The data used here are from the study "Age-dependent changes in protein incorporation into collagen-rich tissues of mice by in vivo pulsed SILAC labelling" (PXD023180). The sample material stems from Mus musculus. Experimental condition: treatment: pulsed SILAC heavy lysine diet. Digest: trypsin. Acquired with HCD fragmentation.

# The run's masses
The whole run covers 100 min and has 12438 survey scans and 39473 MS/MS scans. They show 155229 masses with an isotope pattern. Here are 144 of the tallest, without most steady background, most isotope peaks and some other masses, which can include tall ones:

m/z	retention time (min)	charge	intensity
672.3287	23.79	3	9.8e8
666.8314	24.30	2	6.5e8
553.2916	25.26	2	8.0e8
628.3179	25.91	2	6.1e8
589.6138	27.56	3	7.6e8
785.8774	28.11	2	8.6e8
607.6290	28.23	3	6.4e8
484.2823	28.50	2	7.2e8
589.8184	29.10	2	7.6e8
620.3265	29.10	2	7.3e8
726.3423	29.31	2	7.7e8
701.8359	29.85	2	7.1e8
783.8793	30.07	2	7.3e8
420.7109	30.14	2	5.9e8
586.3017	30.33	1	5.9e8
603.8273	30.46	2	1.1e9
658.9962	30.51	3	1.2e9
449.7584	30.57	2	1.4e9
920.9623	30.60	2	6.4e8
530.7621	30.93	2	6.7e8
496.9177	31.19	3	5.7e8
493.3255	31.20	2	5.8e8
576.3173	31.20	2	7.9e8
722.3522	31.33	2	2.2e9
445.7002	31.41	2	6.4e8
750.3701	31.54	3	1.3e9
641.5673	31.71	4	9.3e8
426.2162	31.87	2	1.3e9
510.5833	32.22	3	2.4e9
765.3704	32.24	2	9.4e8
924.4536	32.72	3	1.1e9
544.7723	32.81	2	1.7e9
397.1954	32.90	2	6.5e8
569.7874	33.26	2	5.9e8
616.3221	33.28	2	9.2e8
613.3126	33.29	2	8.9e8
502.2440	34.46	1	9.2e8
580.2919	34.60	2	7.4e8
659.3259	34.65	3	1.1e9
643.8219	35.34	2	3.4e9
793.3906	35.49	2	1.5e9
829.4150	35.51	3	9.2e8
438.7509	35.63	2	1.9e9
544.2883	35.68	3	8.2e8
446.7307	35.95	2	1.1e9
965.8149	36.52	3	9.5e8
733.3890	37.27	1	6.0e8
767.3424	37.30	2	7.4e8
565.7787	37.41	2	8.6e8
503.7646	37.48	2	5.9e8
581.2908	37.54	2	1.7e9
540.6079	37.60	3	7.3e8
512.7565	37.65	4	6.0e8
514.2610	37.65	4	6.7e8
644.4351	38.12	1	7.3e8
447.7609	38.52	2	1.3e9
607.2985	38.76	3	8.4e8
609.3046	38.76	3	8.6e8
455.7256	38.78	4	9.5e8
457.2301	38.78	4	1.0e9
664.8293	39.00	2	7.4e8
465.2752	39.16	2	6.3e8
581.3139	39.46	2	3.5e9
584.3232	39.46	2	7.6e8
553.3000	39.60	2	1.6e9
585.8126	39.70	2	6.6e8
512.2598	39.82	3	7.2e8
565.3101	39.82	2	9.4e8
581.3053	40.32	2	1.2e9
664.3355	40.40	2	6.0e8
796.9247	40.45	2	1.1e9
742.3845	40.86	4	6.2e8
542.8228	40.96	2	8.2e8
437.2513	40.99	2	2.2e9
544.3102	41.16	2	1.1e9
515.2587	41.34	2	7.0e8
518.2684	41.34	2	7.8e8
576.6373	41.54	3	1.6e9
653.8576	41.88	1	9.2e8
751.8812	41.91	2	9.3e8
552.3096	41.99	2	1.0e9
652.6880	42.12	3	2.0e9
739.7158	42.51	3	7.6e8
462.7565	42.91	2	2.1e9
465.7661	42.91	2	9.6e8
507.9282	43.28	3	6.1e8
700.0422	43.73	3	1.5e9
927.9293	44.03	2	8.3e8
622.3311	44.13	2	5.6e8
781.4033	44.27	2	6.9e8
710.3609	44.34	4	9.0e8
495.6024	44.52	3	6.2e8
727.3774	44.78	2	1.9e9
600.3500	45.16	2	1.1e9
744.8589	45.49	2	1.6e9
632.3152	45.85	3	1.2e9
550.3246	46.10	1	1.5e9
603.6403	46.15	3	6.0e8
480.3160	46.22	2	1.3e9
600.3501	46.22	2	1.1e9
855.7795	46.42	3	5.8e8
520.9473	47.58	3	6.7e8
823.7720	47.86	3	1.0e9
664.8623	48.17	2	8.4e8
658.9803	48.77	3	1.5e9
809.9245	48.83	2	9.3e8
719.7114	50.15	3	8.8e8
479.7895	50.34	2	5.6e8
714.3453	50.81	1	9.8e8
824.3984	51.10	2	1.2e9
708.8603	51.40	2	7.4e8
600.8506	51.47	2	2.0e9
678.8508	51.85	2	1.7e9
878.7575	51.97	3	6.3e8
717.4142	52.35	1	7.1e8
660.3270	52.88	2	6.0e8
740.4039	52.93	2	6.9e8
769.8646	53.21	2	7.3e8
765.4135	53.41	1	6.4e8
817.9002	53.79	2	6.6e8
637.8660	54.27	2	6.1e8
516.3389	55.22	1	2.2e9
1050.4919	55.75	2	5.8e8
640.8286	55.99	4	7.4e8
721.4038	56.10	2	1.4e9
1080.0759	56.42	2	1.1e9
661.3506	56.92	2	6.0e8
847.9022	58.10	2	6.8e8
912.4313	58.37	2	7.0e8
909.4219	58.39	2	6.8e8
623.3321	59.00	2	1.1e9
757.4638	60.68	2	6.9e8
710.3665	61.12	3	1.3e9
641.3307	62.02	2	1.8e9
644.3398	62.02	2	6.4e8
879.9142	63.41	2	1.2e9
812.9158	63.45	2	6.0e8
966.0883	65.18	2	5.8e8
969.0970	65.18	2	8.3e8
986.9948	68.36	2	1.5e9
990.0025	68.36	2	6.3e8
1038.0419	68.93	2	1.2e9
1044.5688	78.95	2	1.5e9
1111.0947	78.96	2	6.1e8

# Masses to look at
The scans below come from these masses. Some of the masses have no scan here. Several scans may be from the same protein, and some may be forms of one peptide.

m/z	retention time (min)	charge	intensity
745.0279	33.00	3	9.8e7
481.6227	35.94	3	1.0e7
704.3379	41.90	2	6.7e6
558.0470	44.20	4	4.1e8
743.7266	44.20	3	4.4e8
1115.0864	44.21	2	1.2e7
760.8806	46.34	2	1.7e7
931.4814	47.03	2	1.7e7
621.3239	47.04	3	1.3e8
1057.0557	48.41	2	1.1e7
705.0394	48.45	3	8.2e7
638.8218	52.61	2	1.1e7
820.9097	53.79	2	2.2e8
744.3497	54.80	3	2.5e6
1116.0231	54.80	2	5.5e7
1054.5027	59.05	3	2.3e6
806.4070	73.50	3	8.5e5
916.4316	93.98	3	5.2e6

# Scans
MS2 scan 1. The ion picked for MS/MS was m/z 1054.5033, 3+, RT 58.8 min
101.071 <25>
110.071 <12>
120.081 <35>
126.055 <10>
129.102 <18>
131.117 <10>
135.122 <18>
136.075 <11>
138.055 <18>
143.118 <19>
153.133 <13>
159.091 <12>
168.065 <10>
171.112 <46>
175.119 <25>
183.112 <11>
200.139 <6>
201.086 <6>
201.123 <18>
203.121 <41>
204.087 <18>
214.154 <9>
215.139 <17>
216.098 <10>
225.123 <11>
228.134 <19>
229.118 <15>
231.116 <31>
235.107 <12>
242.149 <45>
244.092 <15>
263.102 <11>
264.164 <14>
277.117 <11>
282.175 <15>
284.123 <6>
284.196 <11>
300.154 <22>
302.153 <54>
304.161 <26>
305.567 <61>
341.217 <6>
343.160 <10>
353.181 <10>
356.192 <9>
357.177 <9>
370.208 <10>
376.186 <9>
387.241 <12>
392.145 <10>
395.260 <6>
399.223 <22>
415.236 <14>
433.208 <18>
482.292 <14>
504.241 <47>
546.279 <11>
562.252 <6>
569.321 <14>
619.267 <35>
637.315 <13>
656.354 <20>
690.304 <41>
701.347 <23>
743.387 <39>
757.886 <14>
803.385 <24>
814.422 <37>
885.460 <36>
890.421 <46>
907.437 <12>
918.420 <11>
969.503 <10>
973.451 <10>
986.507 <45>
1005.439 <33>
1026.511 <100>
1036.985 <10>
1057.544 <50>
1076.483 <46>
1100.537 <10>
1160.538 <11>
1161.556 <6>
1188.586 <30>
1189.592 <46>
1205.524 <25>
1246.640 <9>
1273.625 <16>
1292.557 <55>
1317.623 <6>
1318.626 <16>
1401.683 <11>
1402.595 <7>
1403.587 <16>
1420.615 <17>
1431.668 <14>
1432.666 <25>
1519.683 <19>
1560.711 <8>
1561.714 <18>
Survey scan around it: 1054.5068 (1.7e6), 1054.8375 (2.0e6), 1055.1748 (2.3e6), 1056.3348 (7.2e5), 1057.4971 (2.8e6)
Ion assignments: 101.07 [Imm-Q], 175.12 [y1], 203.12 [a2], 231.12 [b2], 284.20 [internal VAL], 300.15 [internal LAD], 302.15 [b3], 304.16 [y2], 341.22 [internal LQV], 343.16 [internal NDL], 356.19 [internal QVQ], 357.18 [internal DLQ], 370.21 [internal QLQ], 387.24 [a4], 415.24 [b4], 504.24 [y4], 546.28 [b5], 619.27 [y5], 637.32 [b11^2+], 690.30 [y6], 701.35 [b12^2+], 757.89 [b13^2+], 890.42 [y8], 1005.44 [y9], 1076.48 [y10], 1160.54 [b10], 1205.52 [y11], 1273.63 [b11], 1292.56 [y12], 1401.68 [b12], 1402.60 [y13-H2O], 1403.59 [y13-NH3], 1420.62 [y13], 1519.68 [y14]
Proposed peptide: MVALMQEKNDLQLQVQSEADSLADAEER
Certainty: 99%
Also possible: none
From: Myosin-1 (Myh1, Q5SX40)

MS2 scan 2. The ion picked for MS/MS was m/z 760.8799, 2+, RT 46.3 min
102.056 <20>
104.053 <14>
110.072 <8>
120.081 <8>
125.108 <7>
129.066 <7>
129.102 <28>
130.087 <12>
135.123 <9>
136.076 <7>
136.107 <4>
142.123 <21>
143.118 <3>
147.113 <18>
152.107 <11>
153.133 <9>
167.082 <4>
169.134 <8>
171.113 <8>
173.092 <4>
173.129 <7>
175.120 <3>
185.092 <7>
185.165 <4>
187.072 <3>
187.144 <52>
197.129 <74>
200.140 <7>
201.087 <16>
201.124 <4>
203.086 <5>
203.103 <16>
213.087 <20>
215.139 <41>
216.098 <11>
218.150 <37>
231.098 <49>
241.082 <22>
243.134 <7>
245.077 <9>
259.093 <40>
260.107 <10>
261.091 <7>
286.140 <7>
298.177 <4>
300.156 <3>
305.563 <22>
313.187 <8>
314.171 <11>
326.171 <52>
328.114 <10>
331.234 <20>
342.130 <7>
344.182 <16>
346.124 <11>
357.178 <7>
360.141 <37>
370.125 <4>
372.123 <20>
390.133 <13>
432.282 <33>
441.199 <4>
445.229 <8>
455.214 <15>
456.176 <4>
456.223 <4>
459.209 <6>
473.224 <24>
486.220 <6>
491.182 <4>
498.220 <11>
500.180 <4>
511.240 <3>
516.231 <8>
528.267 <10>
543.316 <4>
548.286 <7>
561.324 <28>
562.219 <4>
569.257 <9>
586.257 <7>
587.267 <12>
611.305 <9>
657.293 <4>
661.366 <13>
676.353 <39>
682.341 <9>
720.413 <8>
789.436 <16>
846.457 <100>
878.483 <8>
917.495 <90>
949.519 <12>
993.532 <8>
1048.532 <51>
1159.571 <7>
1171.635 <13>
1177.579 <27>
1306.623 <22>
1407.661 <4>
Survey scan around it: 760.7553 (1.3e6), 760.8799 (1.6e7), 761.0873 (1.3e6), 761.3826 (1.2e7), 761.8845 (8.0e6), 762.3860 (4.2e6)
Ion assignments: 102.06 [Imm-E], 104.05 [Imm-M], 129.07 [internal AG], 129.10 [y1-H2O], 130.09 [y1-NH3], 143.12 [internal GL-CO], 147.11 [y1], 171.11 [internal GL], 187.14 [a2], 197.13 [b2-H2O], 200.14 [y2-H2O], 201.12 [y2-NH3], 203.09 [internal MA], 203.10 [internal TE-CO], 213.09 [internal TE-H2O], 215.14 [b2], 218.15 [y2], 231.10 [internal TE], 241.08 [internal EE-H2O], 245.08 [internal DE], 259.09 [internal EE], 260.11 [internal MAG], 261.09 [internal EM], 286.14 [internal GLD], 326.17 [b3-H2O], 328.11 [internal DET-H2O], 331.23 [y3], 342.13 [internal TEE-H2O], 344.18 [b3], 346.12 [internal DET], 357.18 [internal AGLD], 360.14 [internal TEE], 372.12 [internal EEM-H2O], 390.13 [internal EEM], 432.28 [y4], 445.23 [a4], 455.21 [b4-H2O], 459.21 [internal LDET], 473.22 [b4], 491.18 [internal TEEM], 543.32 [y5-H2O], 561.32 [y5], 586.26 [b5-H2O], 657.29 [b6-H2O], 676.35 [y6], 789.44 [y7], 846.46 [y8], 917.50 [y9], 1048.53 [y10], 1159.57 [y11-H2O], 1177.58 [y11], 1306.62 [y12], 1407.66 [y13]
Proposed peptide: LTEEMAGLDETIAK
Certainty: 99%
Also possible: none
From: Myosin-1 (Myh1, Q5SX40) (or a close relative)

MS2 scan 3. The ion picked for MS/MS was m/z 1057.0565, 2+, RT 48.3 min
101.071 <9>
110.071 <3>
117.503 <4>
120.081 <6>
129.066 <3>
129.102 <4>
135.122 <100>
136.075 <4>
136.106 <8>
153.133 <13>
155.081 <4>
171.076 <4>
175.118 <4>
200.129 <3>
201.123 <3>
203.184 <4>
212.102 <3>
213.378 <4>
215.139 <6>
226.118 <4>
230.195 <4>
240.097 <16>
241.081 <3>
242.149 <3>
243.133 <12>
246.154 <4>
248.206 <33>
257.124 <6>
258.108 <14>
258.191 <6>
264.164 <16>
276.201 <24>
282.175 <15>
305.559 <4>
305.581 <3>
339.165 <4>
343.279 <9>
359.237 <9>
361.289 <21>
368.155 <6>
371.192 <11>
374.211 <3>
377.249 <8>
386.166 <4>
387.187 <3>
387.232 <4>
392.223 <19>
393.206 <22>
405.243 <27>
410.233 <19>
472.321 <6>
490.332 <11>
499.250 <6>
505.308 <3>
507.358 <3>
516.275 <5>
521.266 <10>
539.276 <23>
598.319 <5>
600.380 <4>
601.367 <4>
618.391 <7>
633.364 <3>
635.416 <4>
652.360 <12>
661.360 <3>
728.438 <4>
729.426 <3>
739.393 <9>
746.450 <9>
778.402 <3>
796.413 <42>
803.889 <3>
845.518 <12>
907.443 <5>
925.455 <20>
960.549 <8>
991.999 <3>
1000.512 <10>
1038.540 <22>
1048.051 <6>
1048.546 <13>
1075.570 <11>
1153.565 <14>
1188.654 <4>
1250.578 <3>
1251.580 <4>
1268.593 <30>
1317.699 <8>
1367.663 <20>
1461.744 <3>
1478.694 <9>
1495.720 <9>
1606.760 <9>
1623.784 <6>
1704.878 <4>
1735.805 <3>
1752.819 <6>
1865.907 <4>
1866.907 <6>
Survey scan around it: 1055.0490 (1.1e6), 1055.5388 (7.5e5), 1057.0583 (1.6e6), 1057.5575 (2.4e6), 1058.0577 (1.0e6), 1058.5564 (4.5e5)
Ion assignments: 101.07 [Imm-Q], 135.12 [y1-H2O], 136.11 [y1-NH3], 153.13 [y1], 201.12 [internal SL], 215.14 [internal LE-CO], 230.20 [b2-H2O], 240.10 [internal EQ-H2O], 243.13 [internal LE], 248.21 [b2], 257.12 [internal QQ], 258.11 [internal EQ], 264.16 [y2-H2O], 282.18 [y2], 343.28 [b3-H2O], 359.24 [internal K(+6.02)LE-H2O], 361.29 [b3], 368.16 [internal EQQ-H2O], 371.19 [internal LEQ], 377.25 [internal K(+6.02)LE], 386.17 [internal EQQ], 387.19 [internal LEGS], 392.22 [y3-H2O], 393.21 [y3-NH3], 410.23 [y3], 472.32 [b4-H2O], 490.33 [b4], 499.25 [internal LEQQ], 505.31 [internal K(+6.02)LEQ], 521.27 [y4-H2O], 539.28 [y4], 600.38 [b5-H2O], 601.37 [b5-NH3], 618.39 [b5], 652.36 [y5], 728.44 [b6-H2O], 729.43 [b6-NH3], 739.39 [y6], 746.45 [b6], 778.40 [y7-H2O], 796.41 [y7], 845.52 [b7], 907.44 [y8-H2O], 925.46 [y8], 960.55 [b8], 992.00 [y17-NH3^2+], 1000.51 [y17^2+], 1038.54 [y9], 1048.05 [p-H2O^2+], 1048.55 [p-NH3^2+], 1075.57 [b9], 1153.57 [y10], 1188.65 [b10], 1250.58 [y11-H2O], 1251.58 [y11-H2O 13C], 1268.59 [y11], 1317.70 [b11], 1367.66 [y12], 1461.74 [b13], 1478.69 [y13-NH3], 1495.72 [y13], 1606.76 [y14-NH3], 1623.78 [y14], 1735.81 [y15-NH3], 1752.82 [y15], 1865.91 [y16], 1866.91 [y16 13C]
Proposed peptide: IK(+6.02)LEQQVDDLEGSLEQEK(+6.02)
Certainty: 99%
Also possible: none
From: Myosin-1 (Myh1, Q5SX40) (or a close relative)

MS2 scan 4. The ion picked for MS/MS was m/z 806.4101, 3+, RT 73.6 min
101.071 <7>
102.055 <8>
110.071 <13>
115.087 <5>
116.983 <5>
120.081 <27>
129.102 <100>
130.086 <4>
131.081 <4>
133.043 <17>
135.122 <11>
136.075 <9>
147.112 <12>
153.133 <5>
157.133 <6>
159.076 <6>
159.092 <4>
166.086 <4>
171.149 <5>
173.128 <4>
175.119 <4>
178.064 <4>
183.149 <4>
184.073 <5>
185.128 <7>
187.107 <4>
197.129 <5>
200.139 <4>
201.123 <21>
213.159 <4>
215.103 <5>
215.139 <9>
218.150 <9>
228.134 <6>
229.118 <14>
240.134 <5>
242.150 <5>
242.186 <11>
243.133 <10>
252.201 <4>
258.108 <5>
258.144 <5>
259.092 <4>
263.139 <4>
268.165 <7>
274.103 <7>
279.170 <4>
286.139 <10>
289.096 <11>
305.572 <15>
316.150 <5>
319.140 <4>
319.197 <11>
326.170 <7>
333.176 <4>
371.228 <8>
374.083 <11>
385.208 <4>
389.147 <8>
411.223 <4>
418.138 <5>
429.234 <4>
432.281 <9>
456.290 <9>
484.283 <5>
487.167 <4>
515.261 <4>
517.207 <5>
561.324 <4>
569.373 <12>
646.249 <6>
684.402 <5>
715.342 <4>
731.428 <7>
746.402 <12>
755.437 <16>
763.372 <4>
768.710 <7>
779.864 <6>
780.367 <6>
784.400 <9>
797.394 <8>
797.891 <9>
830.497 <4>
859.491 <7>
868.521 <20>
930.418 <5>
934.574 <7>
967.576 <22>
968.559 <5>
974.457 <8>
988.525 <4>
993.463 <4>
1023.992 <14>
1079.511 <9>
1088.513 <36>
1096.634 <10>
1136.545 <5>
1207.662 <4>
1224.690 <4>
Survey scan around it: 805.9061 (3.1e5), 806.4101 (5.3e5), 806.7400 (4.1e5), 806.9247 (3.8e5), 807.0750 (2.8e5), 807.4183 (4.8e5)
Ion assignments: 102.06 [Imm-E], 129.10 [y1-H2O], 130.09 [y1-NH3], 147.11 [y1], 200.14 [y2-H2O], 201.12 [y2-NH3], 218.15 [y2], 242.19 [b2], 319.20 [y3], 371.23 [b3], 432.28 [y4], 561.32 [y5], 715.34 [b12^2+], 746.40 [y7], 768.71 [y20^3+], 779.86 [b13^2+], 780.37 [b13^2+ 13C], 859.49 [y8], 974.46 [y17^2+], 988.53 [y9], 993.46 [b17^2+], 1023.99 [y18^2+], 1079.51 [y19-H2O^2+], 1088.51 [y19^2+]
Proposed peptide: IKEVTERAEDEEEINAELTAK
Certainty: 99%
Also possible: none
From: Myosin-1 (Myh1, Q5SX40) (or a close relative)

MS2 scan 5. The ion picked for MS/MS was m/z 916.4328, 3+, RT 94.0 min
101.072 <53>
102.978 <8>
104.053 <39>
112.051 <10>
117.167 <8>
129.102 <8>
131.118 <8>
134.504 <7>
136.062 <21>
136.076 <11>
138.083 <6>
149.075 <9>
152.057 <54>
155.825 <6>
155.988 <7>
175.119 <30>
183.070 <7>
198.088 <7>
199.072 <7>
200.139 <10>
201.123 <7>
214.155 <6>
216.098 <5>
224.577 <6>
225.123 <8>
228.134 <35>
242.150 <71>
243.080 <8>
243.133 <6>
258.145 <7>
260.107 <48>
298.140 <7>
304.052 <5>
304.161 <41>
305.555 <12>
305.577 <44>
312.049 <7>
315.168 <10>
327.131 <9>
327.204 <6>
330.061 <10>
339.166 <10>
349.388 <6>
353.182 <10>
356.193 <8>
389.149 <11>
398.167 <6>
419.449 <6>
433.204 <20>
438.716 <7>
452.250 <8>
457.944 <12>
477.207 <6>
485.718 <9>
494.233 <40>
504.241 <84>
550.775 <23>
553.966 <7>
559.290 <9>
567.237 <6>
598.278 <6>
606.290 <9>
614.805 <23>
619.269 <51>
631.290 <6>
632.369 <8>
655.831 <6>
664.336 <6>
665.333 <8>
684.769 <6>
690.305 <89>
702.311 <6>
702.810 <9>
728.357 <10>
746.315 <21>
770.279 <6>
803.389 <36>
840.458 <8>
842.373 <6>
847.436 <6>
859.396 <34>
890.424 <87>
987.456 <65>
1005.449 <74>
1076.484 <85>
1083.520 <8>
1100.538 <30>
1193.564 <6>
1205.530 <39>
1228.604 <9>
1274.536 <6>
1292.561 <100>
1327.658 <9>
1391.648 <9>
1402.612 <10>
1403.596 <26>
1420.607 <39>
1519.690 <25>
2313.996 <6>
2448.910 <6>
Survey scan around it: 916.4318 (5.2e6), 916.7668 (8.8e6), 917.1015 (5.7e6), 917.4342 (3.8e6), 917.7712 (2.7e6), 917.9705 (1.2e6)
Compared with scan 1, this peptide measures about 414.21 Da lighter. The peaks in common include that scan's y6, y8, y9, y10, y11, y12, y13 and y14. Moved by the same mass, divided by the ion's charge: that scan's b10 to 746.32 (b6 here), b11 to 859.40 (b7 here), b12 to 987.46 (b8 here), b12^2+ to 494.23 (b8^2+ here), b13^2+ to 550.78 (b9^2+ here).
Ion assignments: 101.07 [Imm-Q], 104.05 [Imm-M], 175.12 [y1], 198.09 [internal QS-H2O], 200.14 [internal QV-CO], 201.12 [internal SL], 214.16 [internal LQ-CO], 216.10 [internal QS], 228.13 [internal QV], 242.15 [internal LQ], 243.08 [b2-NH3], 258.15 [internal EK], 260.11 [b2], 304.16 [y2], 315.17 [internal VQS], 356.19 [internal QVQ], 389.15 [b3], 433.20 [y3], 485.72 [b8-NH3^2+], 494.23 [b8^2+], 504.24 [y4], 550.78 [b9^2+], 606.29 [b10-NH3^2+], 614.81 [b10^2+], 619.27 [y5], 631.29 [b5], 655.83 [b11-NH3^2+], 664.34 [b11^2+], 690.31 [y6], 746.32 [b6], 803.39 [y7], 842.37 [b7-NH3], 859.40 [b7], 890.42 [y8], 987.46 [b8], 1005.45 [y9], 1076.48 [y10], 1083.52 [b9-NH3], 1100.54 [b9], 1205.53 [y11], 1228.60 [b10], 1274.54 [y12-H2O], 1292.56 [y12], 1327.66 [b11], 1402.61 [y13-H2O], 1403.60 [y13-NH3], 1420.61 [y13], 1519.69 [y14]
Proposed peptide: MQEKNDLQLQVQSEADSLADAEER
Certainty: 99%
Also possible: none
From: Myosin-1 (Myh1, Q5SX40)

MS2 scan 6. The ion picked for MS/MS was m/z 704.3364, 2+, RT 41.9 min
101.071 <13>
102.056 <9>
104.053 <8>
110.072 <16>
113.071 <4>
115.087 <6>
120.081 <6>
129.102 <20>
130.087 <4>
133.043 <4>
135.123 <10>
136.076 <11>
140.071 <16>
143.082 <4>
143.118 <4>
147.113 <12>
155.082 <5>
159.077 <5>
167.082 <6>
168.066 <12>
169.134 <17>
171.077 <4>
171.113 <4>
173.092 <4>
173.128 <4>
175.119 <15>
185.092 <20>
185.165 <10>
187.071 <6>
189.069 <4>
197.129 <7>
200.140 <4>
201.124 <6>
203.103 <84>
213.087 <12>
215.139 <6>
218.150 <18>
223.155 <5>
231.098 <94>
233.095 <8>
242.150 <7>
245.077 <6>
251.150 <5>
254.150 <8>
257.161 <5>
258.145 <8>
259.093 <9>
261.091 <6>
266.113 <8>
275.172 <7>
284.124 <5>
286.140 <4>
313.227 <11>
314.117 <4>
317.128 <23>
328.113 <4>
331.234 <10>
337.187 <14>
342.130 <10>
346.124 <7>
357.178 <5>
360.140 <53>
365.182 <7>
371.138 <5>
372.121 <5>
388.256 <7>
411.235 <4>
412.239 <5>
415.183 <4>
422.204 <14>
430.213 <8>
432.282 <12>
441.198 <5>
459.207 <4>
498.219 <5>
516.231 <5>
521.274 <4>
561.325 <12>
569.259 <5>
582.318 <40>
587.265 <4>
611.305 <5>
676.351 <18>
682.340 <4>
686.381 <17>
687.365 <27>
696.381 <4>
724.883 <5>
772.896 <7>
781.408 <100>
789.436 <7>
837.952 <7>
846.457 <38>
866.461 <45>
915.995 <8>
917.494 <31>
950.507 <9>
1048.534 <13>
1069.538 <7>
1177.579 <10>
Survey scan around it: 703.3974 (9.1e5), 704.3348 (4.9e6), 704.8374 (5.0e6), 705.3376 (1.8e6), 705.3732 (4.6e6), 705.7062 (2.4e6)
Against scan 2, the neutral mass is about 113.09 Da lighter. The peaks in common include scan 2's y4, y5, y6, y7, y8, y9, y10 and y11. Shifted by that mass: scan 2's b3 to 231.10 (b2 here), b4 to 360.14 (b3 here).
Ion assignments: 102.06 [Imm-E], 104.05 [Imm-M], 129.10 [y1-H2O], 130.09 [y1-NH3], 147.11 [y1], 200.14 [y2-H2O], 201.12 [y2-NH3], 203.10 [a2], 213.09 [b2-H2O], 218.15 [y2], 231.10 [b2], 242.15 [internal AGL], 286.14 [internal GLD], 328.11 [internal DET-H2O], 331.23 [y3], 342.13 [b3-H2O], 346.12 [internal DET], 357.18 [internal AGLD], 360.14 [b3], 415.18 [internal GLDE], 432.28 [y4], 459.21 [internal LDET], 561.33 [y5], 676.35 [y6], 789.44 [y7], 846.46 [y8], 917.49 [y9], 1048.53 [y10], 1177.58 [y11]
Proposed peptide: TEEMAGLDETIAK
Certainty: 99%
Also possible: none
From: Myosin-1 (Myh1, Q5SX40) (or a close relative)

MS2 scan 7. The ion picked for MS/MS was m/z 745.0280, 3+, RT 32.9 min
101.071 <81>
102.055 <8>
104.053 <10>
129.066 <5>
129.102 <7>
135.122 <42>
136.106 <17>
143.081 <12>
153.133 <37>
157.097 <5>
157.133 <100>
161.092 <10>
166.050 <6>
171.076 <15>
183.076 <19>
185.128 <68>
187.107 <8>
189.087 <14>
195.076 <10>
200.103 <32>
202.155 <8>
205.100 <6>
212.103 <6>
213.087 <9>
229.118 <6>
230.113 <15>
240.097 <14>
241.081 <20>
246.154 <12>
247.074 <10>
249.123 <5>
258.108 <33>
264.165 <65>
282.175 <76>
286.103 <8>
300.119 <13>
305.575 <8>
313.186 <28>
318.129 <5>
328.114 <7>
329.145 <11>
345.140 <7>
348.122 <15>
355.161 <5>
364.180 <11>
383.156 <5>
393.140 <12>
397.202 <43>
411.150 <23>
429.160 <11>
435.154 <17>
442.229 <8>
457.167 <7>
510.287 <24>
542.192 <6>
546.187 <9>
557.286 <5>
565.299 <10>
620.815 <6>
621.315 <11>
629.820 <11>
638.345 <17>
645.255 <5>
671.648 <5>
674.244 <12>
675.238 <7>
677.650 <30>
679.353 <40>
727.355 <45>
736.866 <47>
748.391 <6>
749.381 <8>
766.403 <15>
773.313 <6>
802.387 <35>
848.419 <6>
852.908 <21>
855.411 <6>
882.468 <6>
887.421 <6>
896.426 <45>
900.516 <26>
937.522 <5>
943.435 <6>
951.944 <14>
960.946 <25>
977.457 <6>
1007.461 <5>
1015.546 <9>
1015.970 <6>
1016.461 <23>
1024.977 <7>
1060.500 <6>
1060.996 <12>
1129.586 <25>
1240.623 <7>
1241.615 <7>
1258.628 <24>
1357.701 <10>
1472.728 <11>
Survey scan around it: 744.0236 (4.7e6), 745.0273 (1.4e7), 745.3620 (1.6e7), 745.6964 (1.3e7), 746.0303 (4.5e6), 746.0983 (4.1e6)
Ion assignments: 101.07 [Imm-Q], 102.06 [Imm-E], 104.05 [Imm-M], 135.12 [y1-H2O], 136.11 [y1-NH3], 153.13 [y1], 157.13 [a2], 161.09 [internal ST-CO], 171.08 [internal ST-H2O], 185.13 [b2], 189.09 [internal ST], 200.10 [internal AQ], 229.12 [internal VE], 230.11 [internal QE-CO], 240.10 [internal QE-H2O], 247.07 [internal MD], 258.11 [internal QE], 264.17 [y2-H2O], 282.18 [y2], 300.12 [internal EST-H2O], 313.19 [b3], 318.13 [internal EST], 329.15 [internal AQE], 345.14 [internal QES], 348.12 [internal TMD], 397.20 [y3], 435.15 [internal STMD], 442.23 [b4], 510.29 [y4], 565.30 [y9^2+], 620.82 [y10-H2O^2+], 621.32 [y5-NH3], 629.82 [y10^2+], 638.35 [y5], 679.35 [y11^2+], 736.87 [y12^2+], 748.39 [y6-H2O], 749.38 [y6-NH3], 766.40 [y6], 802.39 [y13^2+], 852.91 [y14^2+], 887.42 [y15-H2O^2+], 896.43 [y15^2+], 900.52 [y7], 951.94 [y16-H2O^2+], 960.95 [y16^2+], 1015.55 [y8], 1015.97 [y17-H2O^2+], 1016.46 [y17-NH3^2+], 1024.98 [y17^2+], 1060.50 [y18^2+], 1061.00 [y18^2+ 13C], 1129.59 [y9], 1240.62 [y10-H2O], 1241.62 [y10-NH3], 1258.63 [y10], 1357.70 [y11], 1472.73 [y12]
Proposed peptide: LAQESTMDVENDK(+6.02)QQLDEK(+6.02)
Certainty: 99%
Also possible: none
From: Myosin-1 (Myh1, Q5SX40)

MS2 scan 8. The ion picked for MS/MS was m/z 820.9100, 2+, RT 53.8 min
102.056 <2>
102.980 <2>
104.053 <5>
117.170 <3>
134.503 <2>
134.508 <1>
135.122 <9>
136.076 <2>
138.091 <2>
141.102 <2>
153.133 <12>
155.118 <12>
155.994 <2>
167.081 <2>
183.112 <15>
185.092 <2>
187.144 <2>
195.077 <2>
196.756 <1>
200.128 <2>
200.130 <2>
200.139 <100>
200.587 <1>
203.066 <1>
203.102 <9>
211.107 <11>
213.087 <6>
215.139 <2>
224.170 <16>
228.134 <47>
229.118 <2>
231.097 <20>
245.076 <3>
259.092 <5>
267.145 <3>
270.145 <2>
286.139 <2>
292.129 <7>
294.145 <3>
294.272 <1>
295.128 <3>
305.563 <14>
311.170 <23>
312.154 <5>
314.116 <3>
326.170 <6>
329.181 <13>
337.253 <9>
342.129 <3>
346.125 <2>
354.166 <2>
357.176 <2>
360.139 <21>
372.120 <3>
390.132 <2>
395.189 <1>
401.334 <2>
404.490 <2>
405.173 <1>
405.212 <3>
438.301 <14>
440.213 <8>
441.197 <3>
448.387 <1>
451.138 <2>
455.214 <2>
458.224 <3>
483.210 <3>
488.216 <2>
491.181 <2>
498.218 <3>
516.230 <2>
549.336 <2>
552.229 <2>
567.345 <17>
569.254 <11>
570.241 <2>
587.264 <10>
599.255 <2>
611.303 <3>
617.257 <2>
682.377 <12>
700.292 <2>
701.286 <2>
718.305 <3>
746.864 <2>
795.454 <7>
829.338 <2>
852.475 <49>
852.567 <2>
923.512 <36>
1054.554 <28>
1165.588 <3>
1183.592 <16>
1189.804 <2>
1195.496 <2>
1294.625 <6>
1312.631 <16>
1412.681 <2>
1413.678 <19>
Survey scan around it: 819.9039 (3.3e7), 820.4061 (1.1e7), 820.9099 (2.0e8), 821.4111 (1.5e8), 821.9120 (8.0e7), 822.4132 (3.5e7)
Ion assignments: 102.06 [Imm-E], 104.05 [Imm-M], 135.12 [y1-H2O], 153.13 [y1], 187.14 [internal LT-CO], 200.14 [a2], 203.10 [internal TE-CO], 211.11 [b2-NH3], 213.09 [internal TE-H2O], 215.14 [internal LT], 224.17 [y2], 228.13 [b2], 229.12 [internal LD], 231.10 [internal TE], 245.08 [internal DE], 259.09 [internal EE], 286.14 [internal GLD], 311.17 [b3-H2O], 312.15 [b3-NH3], 329.18 [b3], 337.25 [y3], 342.13 [internal TEE-H2O], 346.13 [internal DET], 357.18 [internal AGLD], 360.14 [internal TEE], 372.12 [internal EEM-H2O], 390.13 [internal EEM], 438.30 [y4], 440.21 [b4-H2O], 441.20 [b4-NH3], 458.22 [b4], 491.18 [internal TEEM], 549.34 [y5-H2O], 567.35 [y5], 569.25 [b5-H2O], 570.24 [b5-NH3], 587.26 [b5], 700.29 [b6-H2O], 701.29 [b6-NH3], 718.31 [b6], 795.45 [y7], 829.34 [b8-NH3], 852.48 [y8], 923.51 [y9], 1054.55 [y10], 1165.59 [y11-H2O], 1183.59 [y11], 1294.63 [y12-H2O], 1312.63 [y12], 1413.68 [y13]
Proposed peptide: NLTEEMAGLDETIAK(+6.02)
Certainty: 99%
Also possible: none
From: Myosin-1 (Myh1, Q5SX40) (or a close relative)

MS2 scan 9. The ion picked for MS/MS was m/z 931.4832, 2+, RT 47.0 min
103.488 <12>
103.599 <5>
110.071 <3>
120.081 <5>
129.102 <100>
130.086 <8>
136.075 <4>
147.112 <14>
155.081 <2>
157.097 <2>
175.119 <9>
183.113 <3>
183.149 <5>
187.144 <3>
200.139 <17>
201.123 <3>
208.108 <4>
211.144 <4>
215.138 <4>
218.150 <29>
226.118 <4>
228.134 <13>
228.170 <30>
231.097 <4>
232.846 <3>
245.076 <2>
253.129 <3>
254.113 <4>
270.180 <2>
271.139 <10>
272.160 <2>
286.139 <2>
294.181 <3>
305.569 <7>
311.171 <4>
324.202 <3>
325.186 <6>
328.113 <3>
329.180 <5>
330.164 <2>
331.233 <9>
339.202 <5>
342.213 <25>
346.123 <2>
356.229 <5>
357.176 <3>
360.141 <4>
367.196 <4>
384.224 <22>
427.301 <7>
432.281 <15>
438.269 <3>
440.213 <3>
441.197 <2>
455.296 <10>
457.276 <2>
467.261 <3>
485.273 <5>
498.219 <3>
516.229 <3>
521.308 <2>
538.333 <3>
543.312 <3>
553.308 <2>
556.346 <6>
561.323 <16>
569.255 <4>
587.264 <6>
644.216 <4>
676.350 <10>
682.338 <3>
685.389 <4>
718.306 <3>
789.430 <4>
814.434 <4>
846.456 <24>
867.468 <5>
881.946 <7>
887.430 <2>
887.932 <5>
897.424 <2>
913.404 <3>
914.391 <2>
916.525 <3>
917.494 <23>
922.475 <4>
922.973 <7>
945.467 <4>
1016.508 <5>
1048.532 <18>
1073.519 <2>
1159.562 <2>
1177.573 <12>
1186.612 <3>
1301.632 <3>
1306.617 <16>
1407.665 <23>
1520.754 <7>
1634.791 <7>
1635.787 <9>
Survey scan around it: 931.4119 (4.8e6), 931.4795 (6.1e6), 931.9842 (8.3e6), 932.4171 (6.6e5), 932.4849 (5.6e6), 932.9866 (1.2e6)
Compared with scan 2, the neutral mass is about 341.21 Da heavier. The peaks in common include that scan's y6, y7, y8, y9, y10, y11, y12 and y13. Shifted by that mass: that scan's b2 to 556.35 (b5 here), b3 to 685.39 (b6 here), b4 to 814.43 (b7 here).
Ion assignments: 129.10 [y1-H2O], 130.09 [y1-NH3], 147.11 [y1], 187.14 [internal LT-CO], 200.14 [y2-H2O], 201.12 [y2-NH3], 211.14 [b2-NH3], 215.14 [internal LT], 218.15 [y2], 228.13 [internal NL], 228.17 [b2], 231.10 [internal TE], 245.08 [internal DE], 286.14 [internal GLD], 311.17 [internal NLT-H2O], 324.20 [b3-H2O], 325.19 [b3-NH3], 328.11 [internal DET-H2O], 329.18 [internal NLT], 331.23 [y3], 342.21 [b3], 346.12 [internal DET], 356.23 [internal KNL], 357.18 [internal AGLD], 360.14 [internal TEE], 427.30 [a4], 432.28 [y4], 438.27 [b4-NH3], 455.30 [b4], 457.28 [internal KNLT], 538.33 [b5-H2O], 543.31 [y5-H2O], 556.35 [b5], 561.32 [y5], 676.35 [y6], 685.39 [b6], 789.43 [y7], 814.43 [b7], 846.46 [y8], 881.95 [y16^2+], 917.49 [y9], 922.48 [p-H2O^2+], 922.97 [p-NH3^2+], 945.47 [b8], 1016.51 [b9], 1048.53 [y10], 1073.52 [b10], 1159.56 [y11-H2O], 1177.57 [y11], 1186.61 [b11], 1301.63 [b12], 1306.62 [y12], 1407.67 [y13], 1520.75 [y14], 1634.79 [y15], 1635.79 [y15 13C]
Proposed peptide: VKNLTEEMAGLDETIAK
Certainty: 99%
Also possible: none
From: Myosin-1 (Myh1, Q5SX40) (or a close relative)

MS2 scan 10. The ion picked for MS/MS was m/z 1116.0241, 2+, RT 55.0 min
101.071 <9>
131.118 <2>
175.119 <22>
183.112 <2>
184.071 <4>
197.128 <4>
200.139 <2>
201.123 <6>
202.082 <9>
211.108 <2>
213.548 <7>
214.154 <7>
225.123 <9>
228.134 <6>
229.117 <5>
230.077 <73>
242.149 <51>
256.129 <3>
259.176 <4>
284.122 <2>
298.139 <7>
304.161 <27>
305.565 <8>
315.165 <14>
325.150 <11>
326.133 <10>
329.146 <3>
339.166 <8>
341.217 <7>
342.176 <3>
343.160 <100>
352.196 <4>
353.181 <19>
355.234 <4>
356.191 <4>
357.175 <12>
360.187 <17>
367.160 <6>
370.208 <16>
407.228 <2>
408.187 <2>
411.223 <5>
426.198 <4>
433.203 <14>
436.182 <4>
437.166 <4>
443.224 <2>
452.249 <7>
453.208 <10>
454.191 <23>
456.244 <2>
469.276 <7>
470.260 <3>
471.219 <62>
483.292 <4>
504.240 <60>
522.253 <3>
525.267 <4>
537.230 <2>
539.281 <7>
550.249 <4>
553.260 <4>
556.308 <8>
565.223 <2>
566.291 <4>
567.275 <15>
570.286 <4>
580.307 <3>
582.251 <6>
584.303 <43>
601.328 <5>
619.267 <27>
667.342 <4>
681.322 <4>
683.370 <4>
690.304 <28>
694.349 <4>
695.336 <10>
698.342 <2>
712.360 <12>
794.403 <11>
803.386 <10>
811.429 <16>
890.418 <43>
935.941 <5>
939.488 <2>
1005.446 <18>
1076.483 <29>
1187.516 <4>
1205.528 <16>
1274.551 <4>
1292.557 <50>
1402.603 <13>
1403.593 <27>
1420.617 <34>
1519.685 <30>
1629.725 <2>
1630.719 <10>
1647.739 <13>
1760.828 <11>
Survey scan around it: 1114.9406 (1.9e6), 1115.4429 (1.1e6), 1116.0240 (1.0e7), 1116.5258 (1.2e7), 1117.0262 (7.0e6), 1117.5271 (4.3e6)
Compared with scan 5, this peptide measures about 516.24 Da lighter. The peaks in common include that scan's y7, y8, y9, y10, y11, y12, y13 and y14. Shifted by that mass: that scan's b6 to 230.08 (b2 here), b7 to 343.16 (b3 here), b8 to 471.22 (b4 here), b9 to 584.30 (b5 here), b10 to 712.36 (b6 here).
Ion assignments: 101.07 [Imm-Q], 175.12 [y1], 183.11 [internal SL-H2O], 200.14 [internal QV-CO], 201.12 [internal SL], 202.08 [a2], 214.15 [internal LQ-CO], 228.13 [internal QV], 229.12 [internal DL], 230.08 [b2], 242.15 [internal LQ], 304.16 [y2], 315.17 [a3], 325.15 [b3-H2O], 326.13 [b3-NH3], 341.22 [internal LQV], 343.16 [b3], 355.23 [internal LQL], 356.19 [internal QVQ], 357.18 [internal DLQ], 370.21 [internal QLQ], 433.20 [y3], 443.22 [a4], 453.21 [b4-H2O], 454.19 [b4-NH3], 469.28 [internal QLQV], 470.26 [internal DLQL], 471.22 [b4], 483.29 [internal LQLQ], 504.24 [y4], 556.31 [a5], 566.29 [b5-H2O], 567.28 [b5-NH3], 584.30 [b5], 619.27 [y5], 690.30 [y6], 694.35 [b6-H2O], 695.34 [b6-NH3], 712.36 [b6], 794.40 [b7-NH3], 803.39 [y7], 811.43 [b7], 890.42 [y8], 935.94 [y17-H2O^2+], 939.49 [b8], 1005.45 [y9], 1076.48 [y10], 1187.52 [y11-H2O], 1205.53 [y11], 1274.55 [y12-H2O], 1292.56 [y12], 1402.60 [y13-H2O], 1403.59 [y13-NH3], 1420.62 [y13], 1519.69 [y14], 1629.73 [y15-H2O], 1630.72 [y15-NH3], 1647.74 [y15], 1760.83 [y16]
Proposed peptide: NDLQLQVQSEADSLADAEER
Certainty: 99%
Also possible: none
From: Myosin-1 (Myh1, Q5SX40) (or a close relative)

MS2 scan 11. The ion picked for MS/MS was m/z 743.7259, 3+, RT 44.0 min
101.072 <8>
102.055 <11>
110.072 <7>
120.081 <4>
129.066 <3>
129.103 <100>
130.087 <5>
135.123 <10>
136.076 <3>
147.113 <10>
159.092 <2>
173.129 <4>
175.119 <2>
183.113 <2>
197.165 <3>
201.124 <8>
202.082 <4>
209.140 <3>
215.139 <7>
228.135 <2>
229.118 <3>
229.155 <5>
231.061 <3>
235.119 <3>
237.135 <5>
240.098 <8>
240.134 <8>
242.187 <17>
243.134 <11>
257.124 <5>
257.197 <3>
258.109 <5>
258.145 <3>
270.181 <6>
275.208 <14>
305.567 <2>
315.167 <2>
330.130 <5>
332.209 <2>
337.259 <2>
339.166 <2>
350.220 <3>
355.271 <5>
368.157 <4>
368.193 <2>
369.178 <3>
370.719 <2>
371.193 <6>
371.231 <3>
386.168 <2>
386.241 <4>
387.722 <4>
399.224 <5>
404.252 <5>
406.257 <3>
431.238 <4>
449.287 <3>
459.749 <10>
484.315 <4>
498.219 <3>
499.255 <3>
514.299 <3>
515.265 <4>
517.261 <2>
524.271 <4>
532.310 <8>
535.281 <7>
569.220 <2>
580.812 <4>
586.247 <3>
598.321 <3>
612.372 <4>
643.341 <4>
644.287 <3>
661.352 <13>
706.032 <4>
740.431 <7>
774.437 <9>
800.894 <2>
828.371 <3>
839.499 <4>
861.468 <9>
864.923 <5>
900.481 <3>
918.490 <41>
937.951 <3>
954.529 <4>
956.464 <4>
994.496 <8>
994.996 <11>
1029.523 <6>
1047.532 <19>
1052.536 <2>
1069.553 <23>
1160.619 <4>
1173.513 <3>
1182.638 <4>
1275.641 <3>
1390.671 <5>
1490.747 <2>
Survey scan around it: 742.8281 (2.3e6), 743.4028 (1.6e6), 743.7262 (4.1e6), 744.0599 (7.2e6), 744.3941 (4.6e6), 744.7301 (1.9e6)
Ion assignments: 101.07 [Imm-Q], 102.06 [Imm-E], 129.10 [y1-H2O], 130.09 [y1-NH3], 147.11 [y1], 173.13 [internal SL-CO], 183.11 [internal SL-H2O], 201.12 [internal SL], 215.14 [internal LE-CO], 228.14 [internal QV], 229.12 [internal DL], 231.06 [internal DD], 240.10 [internal EQ-H2O], 242.19 [b2], 243.13 [internal LE], 257.12 [internal QQ], 257.20 [y2-H2O], 258.11 [internal EQ], 258.15 [y4-NH3^2+], 275.21 [y2], 330.13 [internal VDD], 337.26 [b3-H2O], 355.27 [b3], 368.16 [internal EQQ-H2O], 370.72 [b6^2+], 371.19 [internal LEQ], 371.23 [internal KLE], 386.17 [internal EQQ], 386.24 [y3-H2O], 387.72 [y6^2+], 404.25 [y3], 431.24 [y7^2+], 459.75 [y8^2+], 484.32 [b4], 499.26 [internal LEQQ], 514.30 [y4-H2O], 515.27 [y9-H2O^2+], 524.27 [y9^2+], 532.31 [y4], 535.28 [b9^2+], 580.81 [y10^2+], 612.37 [b5], 643.34 [y5-H2O], 661.35 [y5], 706.03 [y18^3+], 740.43 [b6], 774.44 [y6], 800.89 [y14-NH3^2+], 839.50 [b7], 861.47 [y7], 864.92 [y15-NH3^2+], 900.48 [y8-H2O], 918.49 [y8], 937.95 [y16^2+], 954.53 [b8], 994.50 [y17^2+], 995.00 [y17^2+ 13C], 1029.52 [y9-H2O], 1047.53 [y9], 1052.54 [b9-NH3], 1069.55 [b9], 1160.62 [y10], 1182.64 [b10], 1275.64 [y11], 1390.67 [y12]
Proposed peptide: IKLEQQVDDLEGSLEQEKK
Certainty: 99%
Also possible: none
From: Myosin-1 (Myh1, Q5SX40) (or a close relative)

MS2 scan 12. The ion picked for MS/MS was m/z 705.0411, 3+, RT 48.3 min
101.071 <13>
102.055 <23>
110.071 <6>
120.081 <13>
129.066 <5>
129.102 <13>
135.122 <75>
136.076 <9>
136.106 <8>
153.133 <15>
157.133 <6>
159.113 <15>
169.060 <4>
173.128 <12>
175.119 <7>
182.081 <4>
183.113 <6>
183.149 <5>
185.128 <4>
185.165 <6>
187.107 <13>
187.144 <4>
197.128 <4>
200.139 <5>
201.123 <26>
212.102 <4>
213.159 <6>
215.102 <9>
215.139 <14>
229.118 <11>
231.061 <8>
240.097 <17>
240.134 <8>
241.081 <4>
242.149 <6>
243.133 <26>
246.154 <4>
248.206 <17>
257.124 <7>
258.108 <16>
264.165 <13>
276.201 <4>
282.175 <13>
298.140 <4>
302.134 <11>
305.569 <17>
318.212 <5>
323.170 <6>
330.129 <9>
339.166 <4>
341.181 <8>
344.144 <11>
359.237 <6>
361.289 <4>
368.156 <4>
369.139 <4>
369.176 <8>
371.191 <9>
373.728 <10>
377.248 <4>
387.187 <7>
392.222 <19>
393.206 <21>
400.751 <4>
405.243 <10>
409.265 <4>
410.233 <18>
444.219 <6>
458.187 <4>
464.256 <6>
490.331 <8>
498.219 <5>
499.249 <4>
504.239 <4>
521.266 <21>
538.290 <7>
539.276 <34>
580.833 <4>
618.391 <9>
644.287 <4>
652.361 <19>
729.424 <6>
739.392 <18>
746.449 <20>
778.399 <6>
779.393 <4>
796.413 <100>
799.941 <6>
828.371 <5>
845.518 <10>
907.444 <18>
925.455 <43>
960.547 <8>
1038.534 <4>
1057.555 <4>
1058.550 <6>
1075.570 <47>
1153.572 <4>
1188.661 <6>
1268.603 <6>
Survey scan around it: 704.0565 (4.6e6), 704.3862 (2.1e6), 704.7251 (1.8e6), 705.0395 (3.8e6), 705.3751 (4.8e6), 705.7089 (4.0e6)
The same neutral mass as scan 3, in a different charge state and at about the same time. Shared peaks include that scan's y4, y5, y6, y7, y8, y9, y10 and y11.
Ion assignments: 101.07 [Imm-Q], 102.06 [Imm-E], 135.12 [y1-H2O], 136.11 [y1-NH3], 153.13 [y1], 173.13 [internal SL-CO], 183.11 [internal SL-H2O], 187.11 [internal VD-CO], 201.12 [internal SL], 215.10 [internal VD], 215.14 [internal LE-CO], 229.12 [internal DL], 231.06 [internal DD], 240.10 [internal EQ-H2O], 243.13 [internal LE], 248.21 [b2], 257.12 [internal QQ], 258.11 [internal EQ], 264.17 [y2-H2O], 282.18 [y2], 330.13 [internal VDD], 344.14 [internal DDL], 359.24 [internal K(+6.02)LE-H2O], 361.29 [b3], 371.19 [internal LEQ], 373.73 [b6^2+], 377.25 [internal K(+6.02)LE], 387.19 [internal LEGS], 392.22 [y3-H2O], 393.21 [y3-NH3], 410.23 [y3], 458.19 [internal QVDD], 490.33 [b4], 499.25 [internal LEQQ], 521.27 [y4-H2O], 538.29 [b9^2+], 539.28 [y4], 618.39 [b5], 652.36 [y5], 729.42 [b6-NH3], 739.39 [y6], 746.45 [b6], 778.40 [y7-H2O], 779.39 [y7-NH3], 796.41 [y7], 845.52 [b7], 907.44 [y8-H2O], 925.46 [y8], 960.55 [b8], 1038.53 [y9], 1057.56 [b9-H2O], 1058.55 [b9-NH3], 1075.57 [b9], 1153.57 [y10], 1188.66 [b10], 1268.60 [y11]
Proposed peptide: IK(+6.02)LEQQVDDLEGSLEQEK(+6.02)
Certainty: 99%
Also possible: none
From: Myosin-1 (Myh1, Q5SX40) (or a close relative)

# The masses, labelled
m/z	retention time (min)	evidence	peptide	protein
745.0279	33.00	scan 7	LAQESTMDVENDK(+6.02)QQLDEK(+6.02)	Myh1
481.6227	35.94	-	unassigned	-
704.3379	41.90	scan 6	TEEMAGLDETIAK	Myh1 (or a close relative)
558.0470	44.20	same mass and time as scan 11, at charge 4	IKLEQQVDDLEGSLEQEKK	Myh1 (or a close relative)
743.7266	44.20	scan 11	IKLEQQVDDLEGSLEQEKK	Myh1 (or a close relative)
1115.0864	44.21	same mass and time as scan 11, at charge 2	IKLEQQVDDLEGSLEQEKK	Myh1 (or a close relative)
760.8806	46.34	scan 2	LTEEMAGLDETIAK	Myh1 (or a close relative)
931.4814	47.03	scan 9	VKNLTEEMAGLDETIAK	Myh1 (or a close relative)
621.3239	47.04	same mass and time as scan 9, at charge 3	VKNLTEEMAGLDETIAK	Myh1 (or a close relative)
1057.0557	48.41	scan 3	IK(+6.02)LEQQVDDLEGSLEQEK(+6.02)	Myh1 (or a close relative)
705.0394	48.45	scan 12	IK(+6.02)LEQQVDDLEGSLEQEK(+6.02)	Myh1 (or a close relative)
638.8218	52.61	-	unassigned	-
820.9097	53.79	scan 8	NLTEEMAGLDETIAK(+6.02)	Myh1 (or a close relative)
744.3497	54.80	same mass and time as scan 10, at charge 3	NDLQLQVQSEADSLADAEER	Myh1 (or a close relative)
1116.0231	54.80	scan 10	NDLQLQVQSEADSLADAEER	Myh1 (or a close relative)
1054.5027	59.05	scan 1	MVALMQEKNDLQLQVQSEADSLADAEER	Myh1
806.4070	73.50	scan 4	IKEVTERAEDEEEINAELTAK	Myh1 (or a close relative)
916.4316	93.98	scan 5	MQEKNDLQLQVQSEADSLADAEER	Myh1

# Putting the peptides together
- Scans 1, 2, 3, 4, 5, 6, 7, 8, 9, 10, 11 and 12: 11 peptides of Myosin-1 (Myh1, Q5SX40). These scans cover residues 884-911, 926-946, 982-998, 1032-1050 and 1068-1086 of its 1942 residues. 8 of the peptides could also come from a close relative.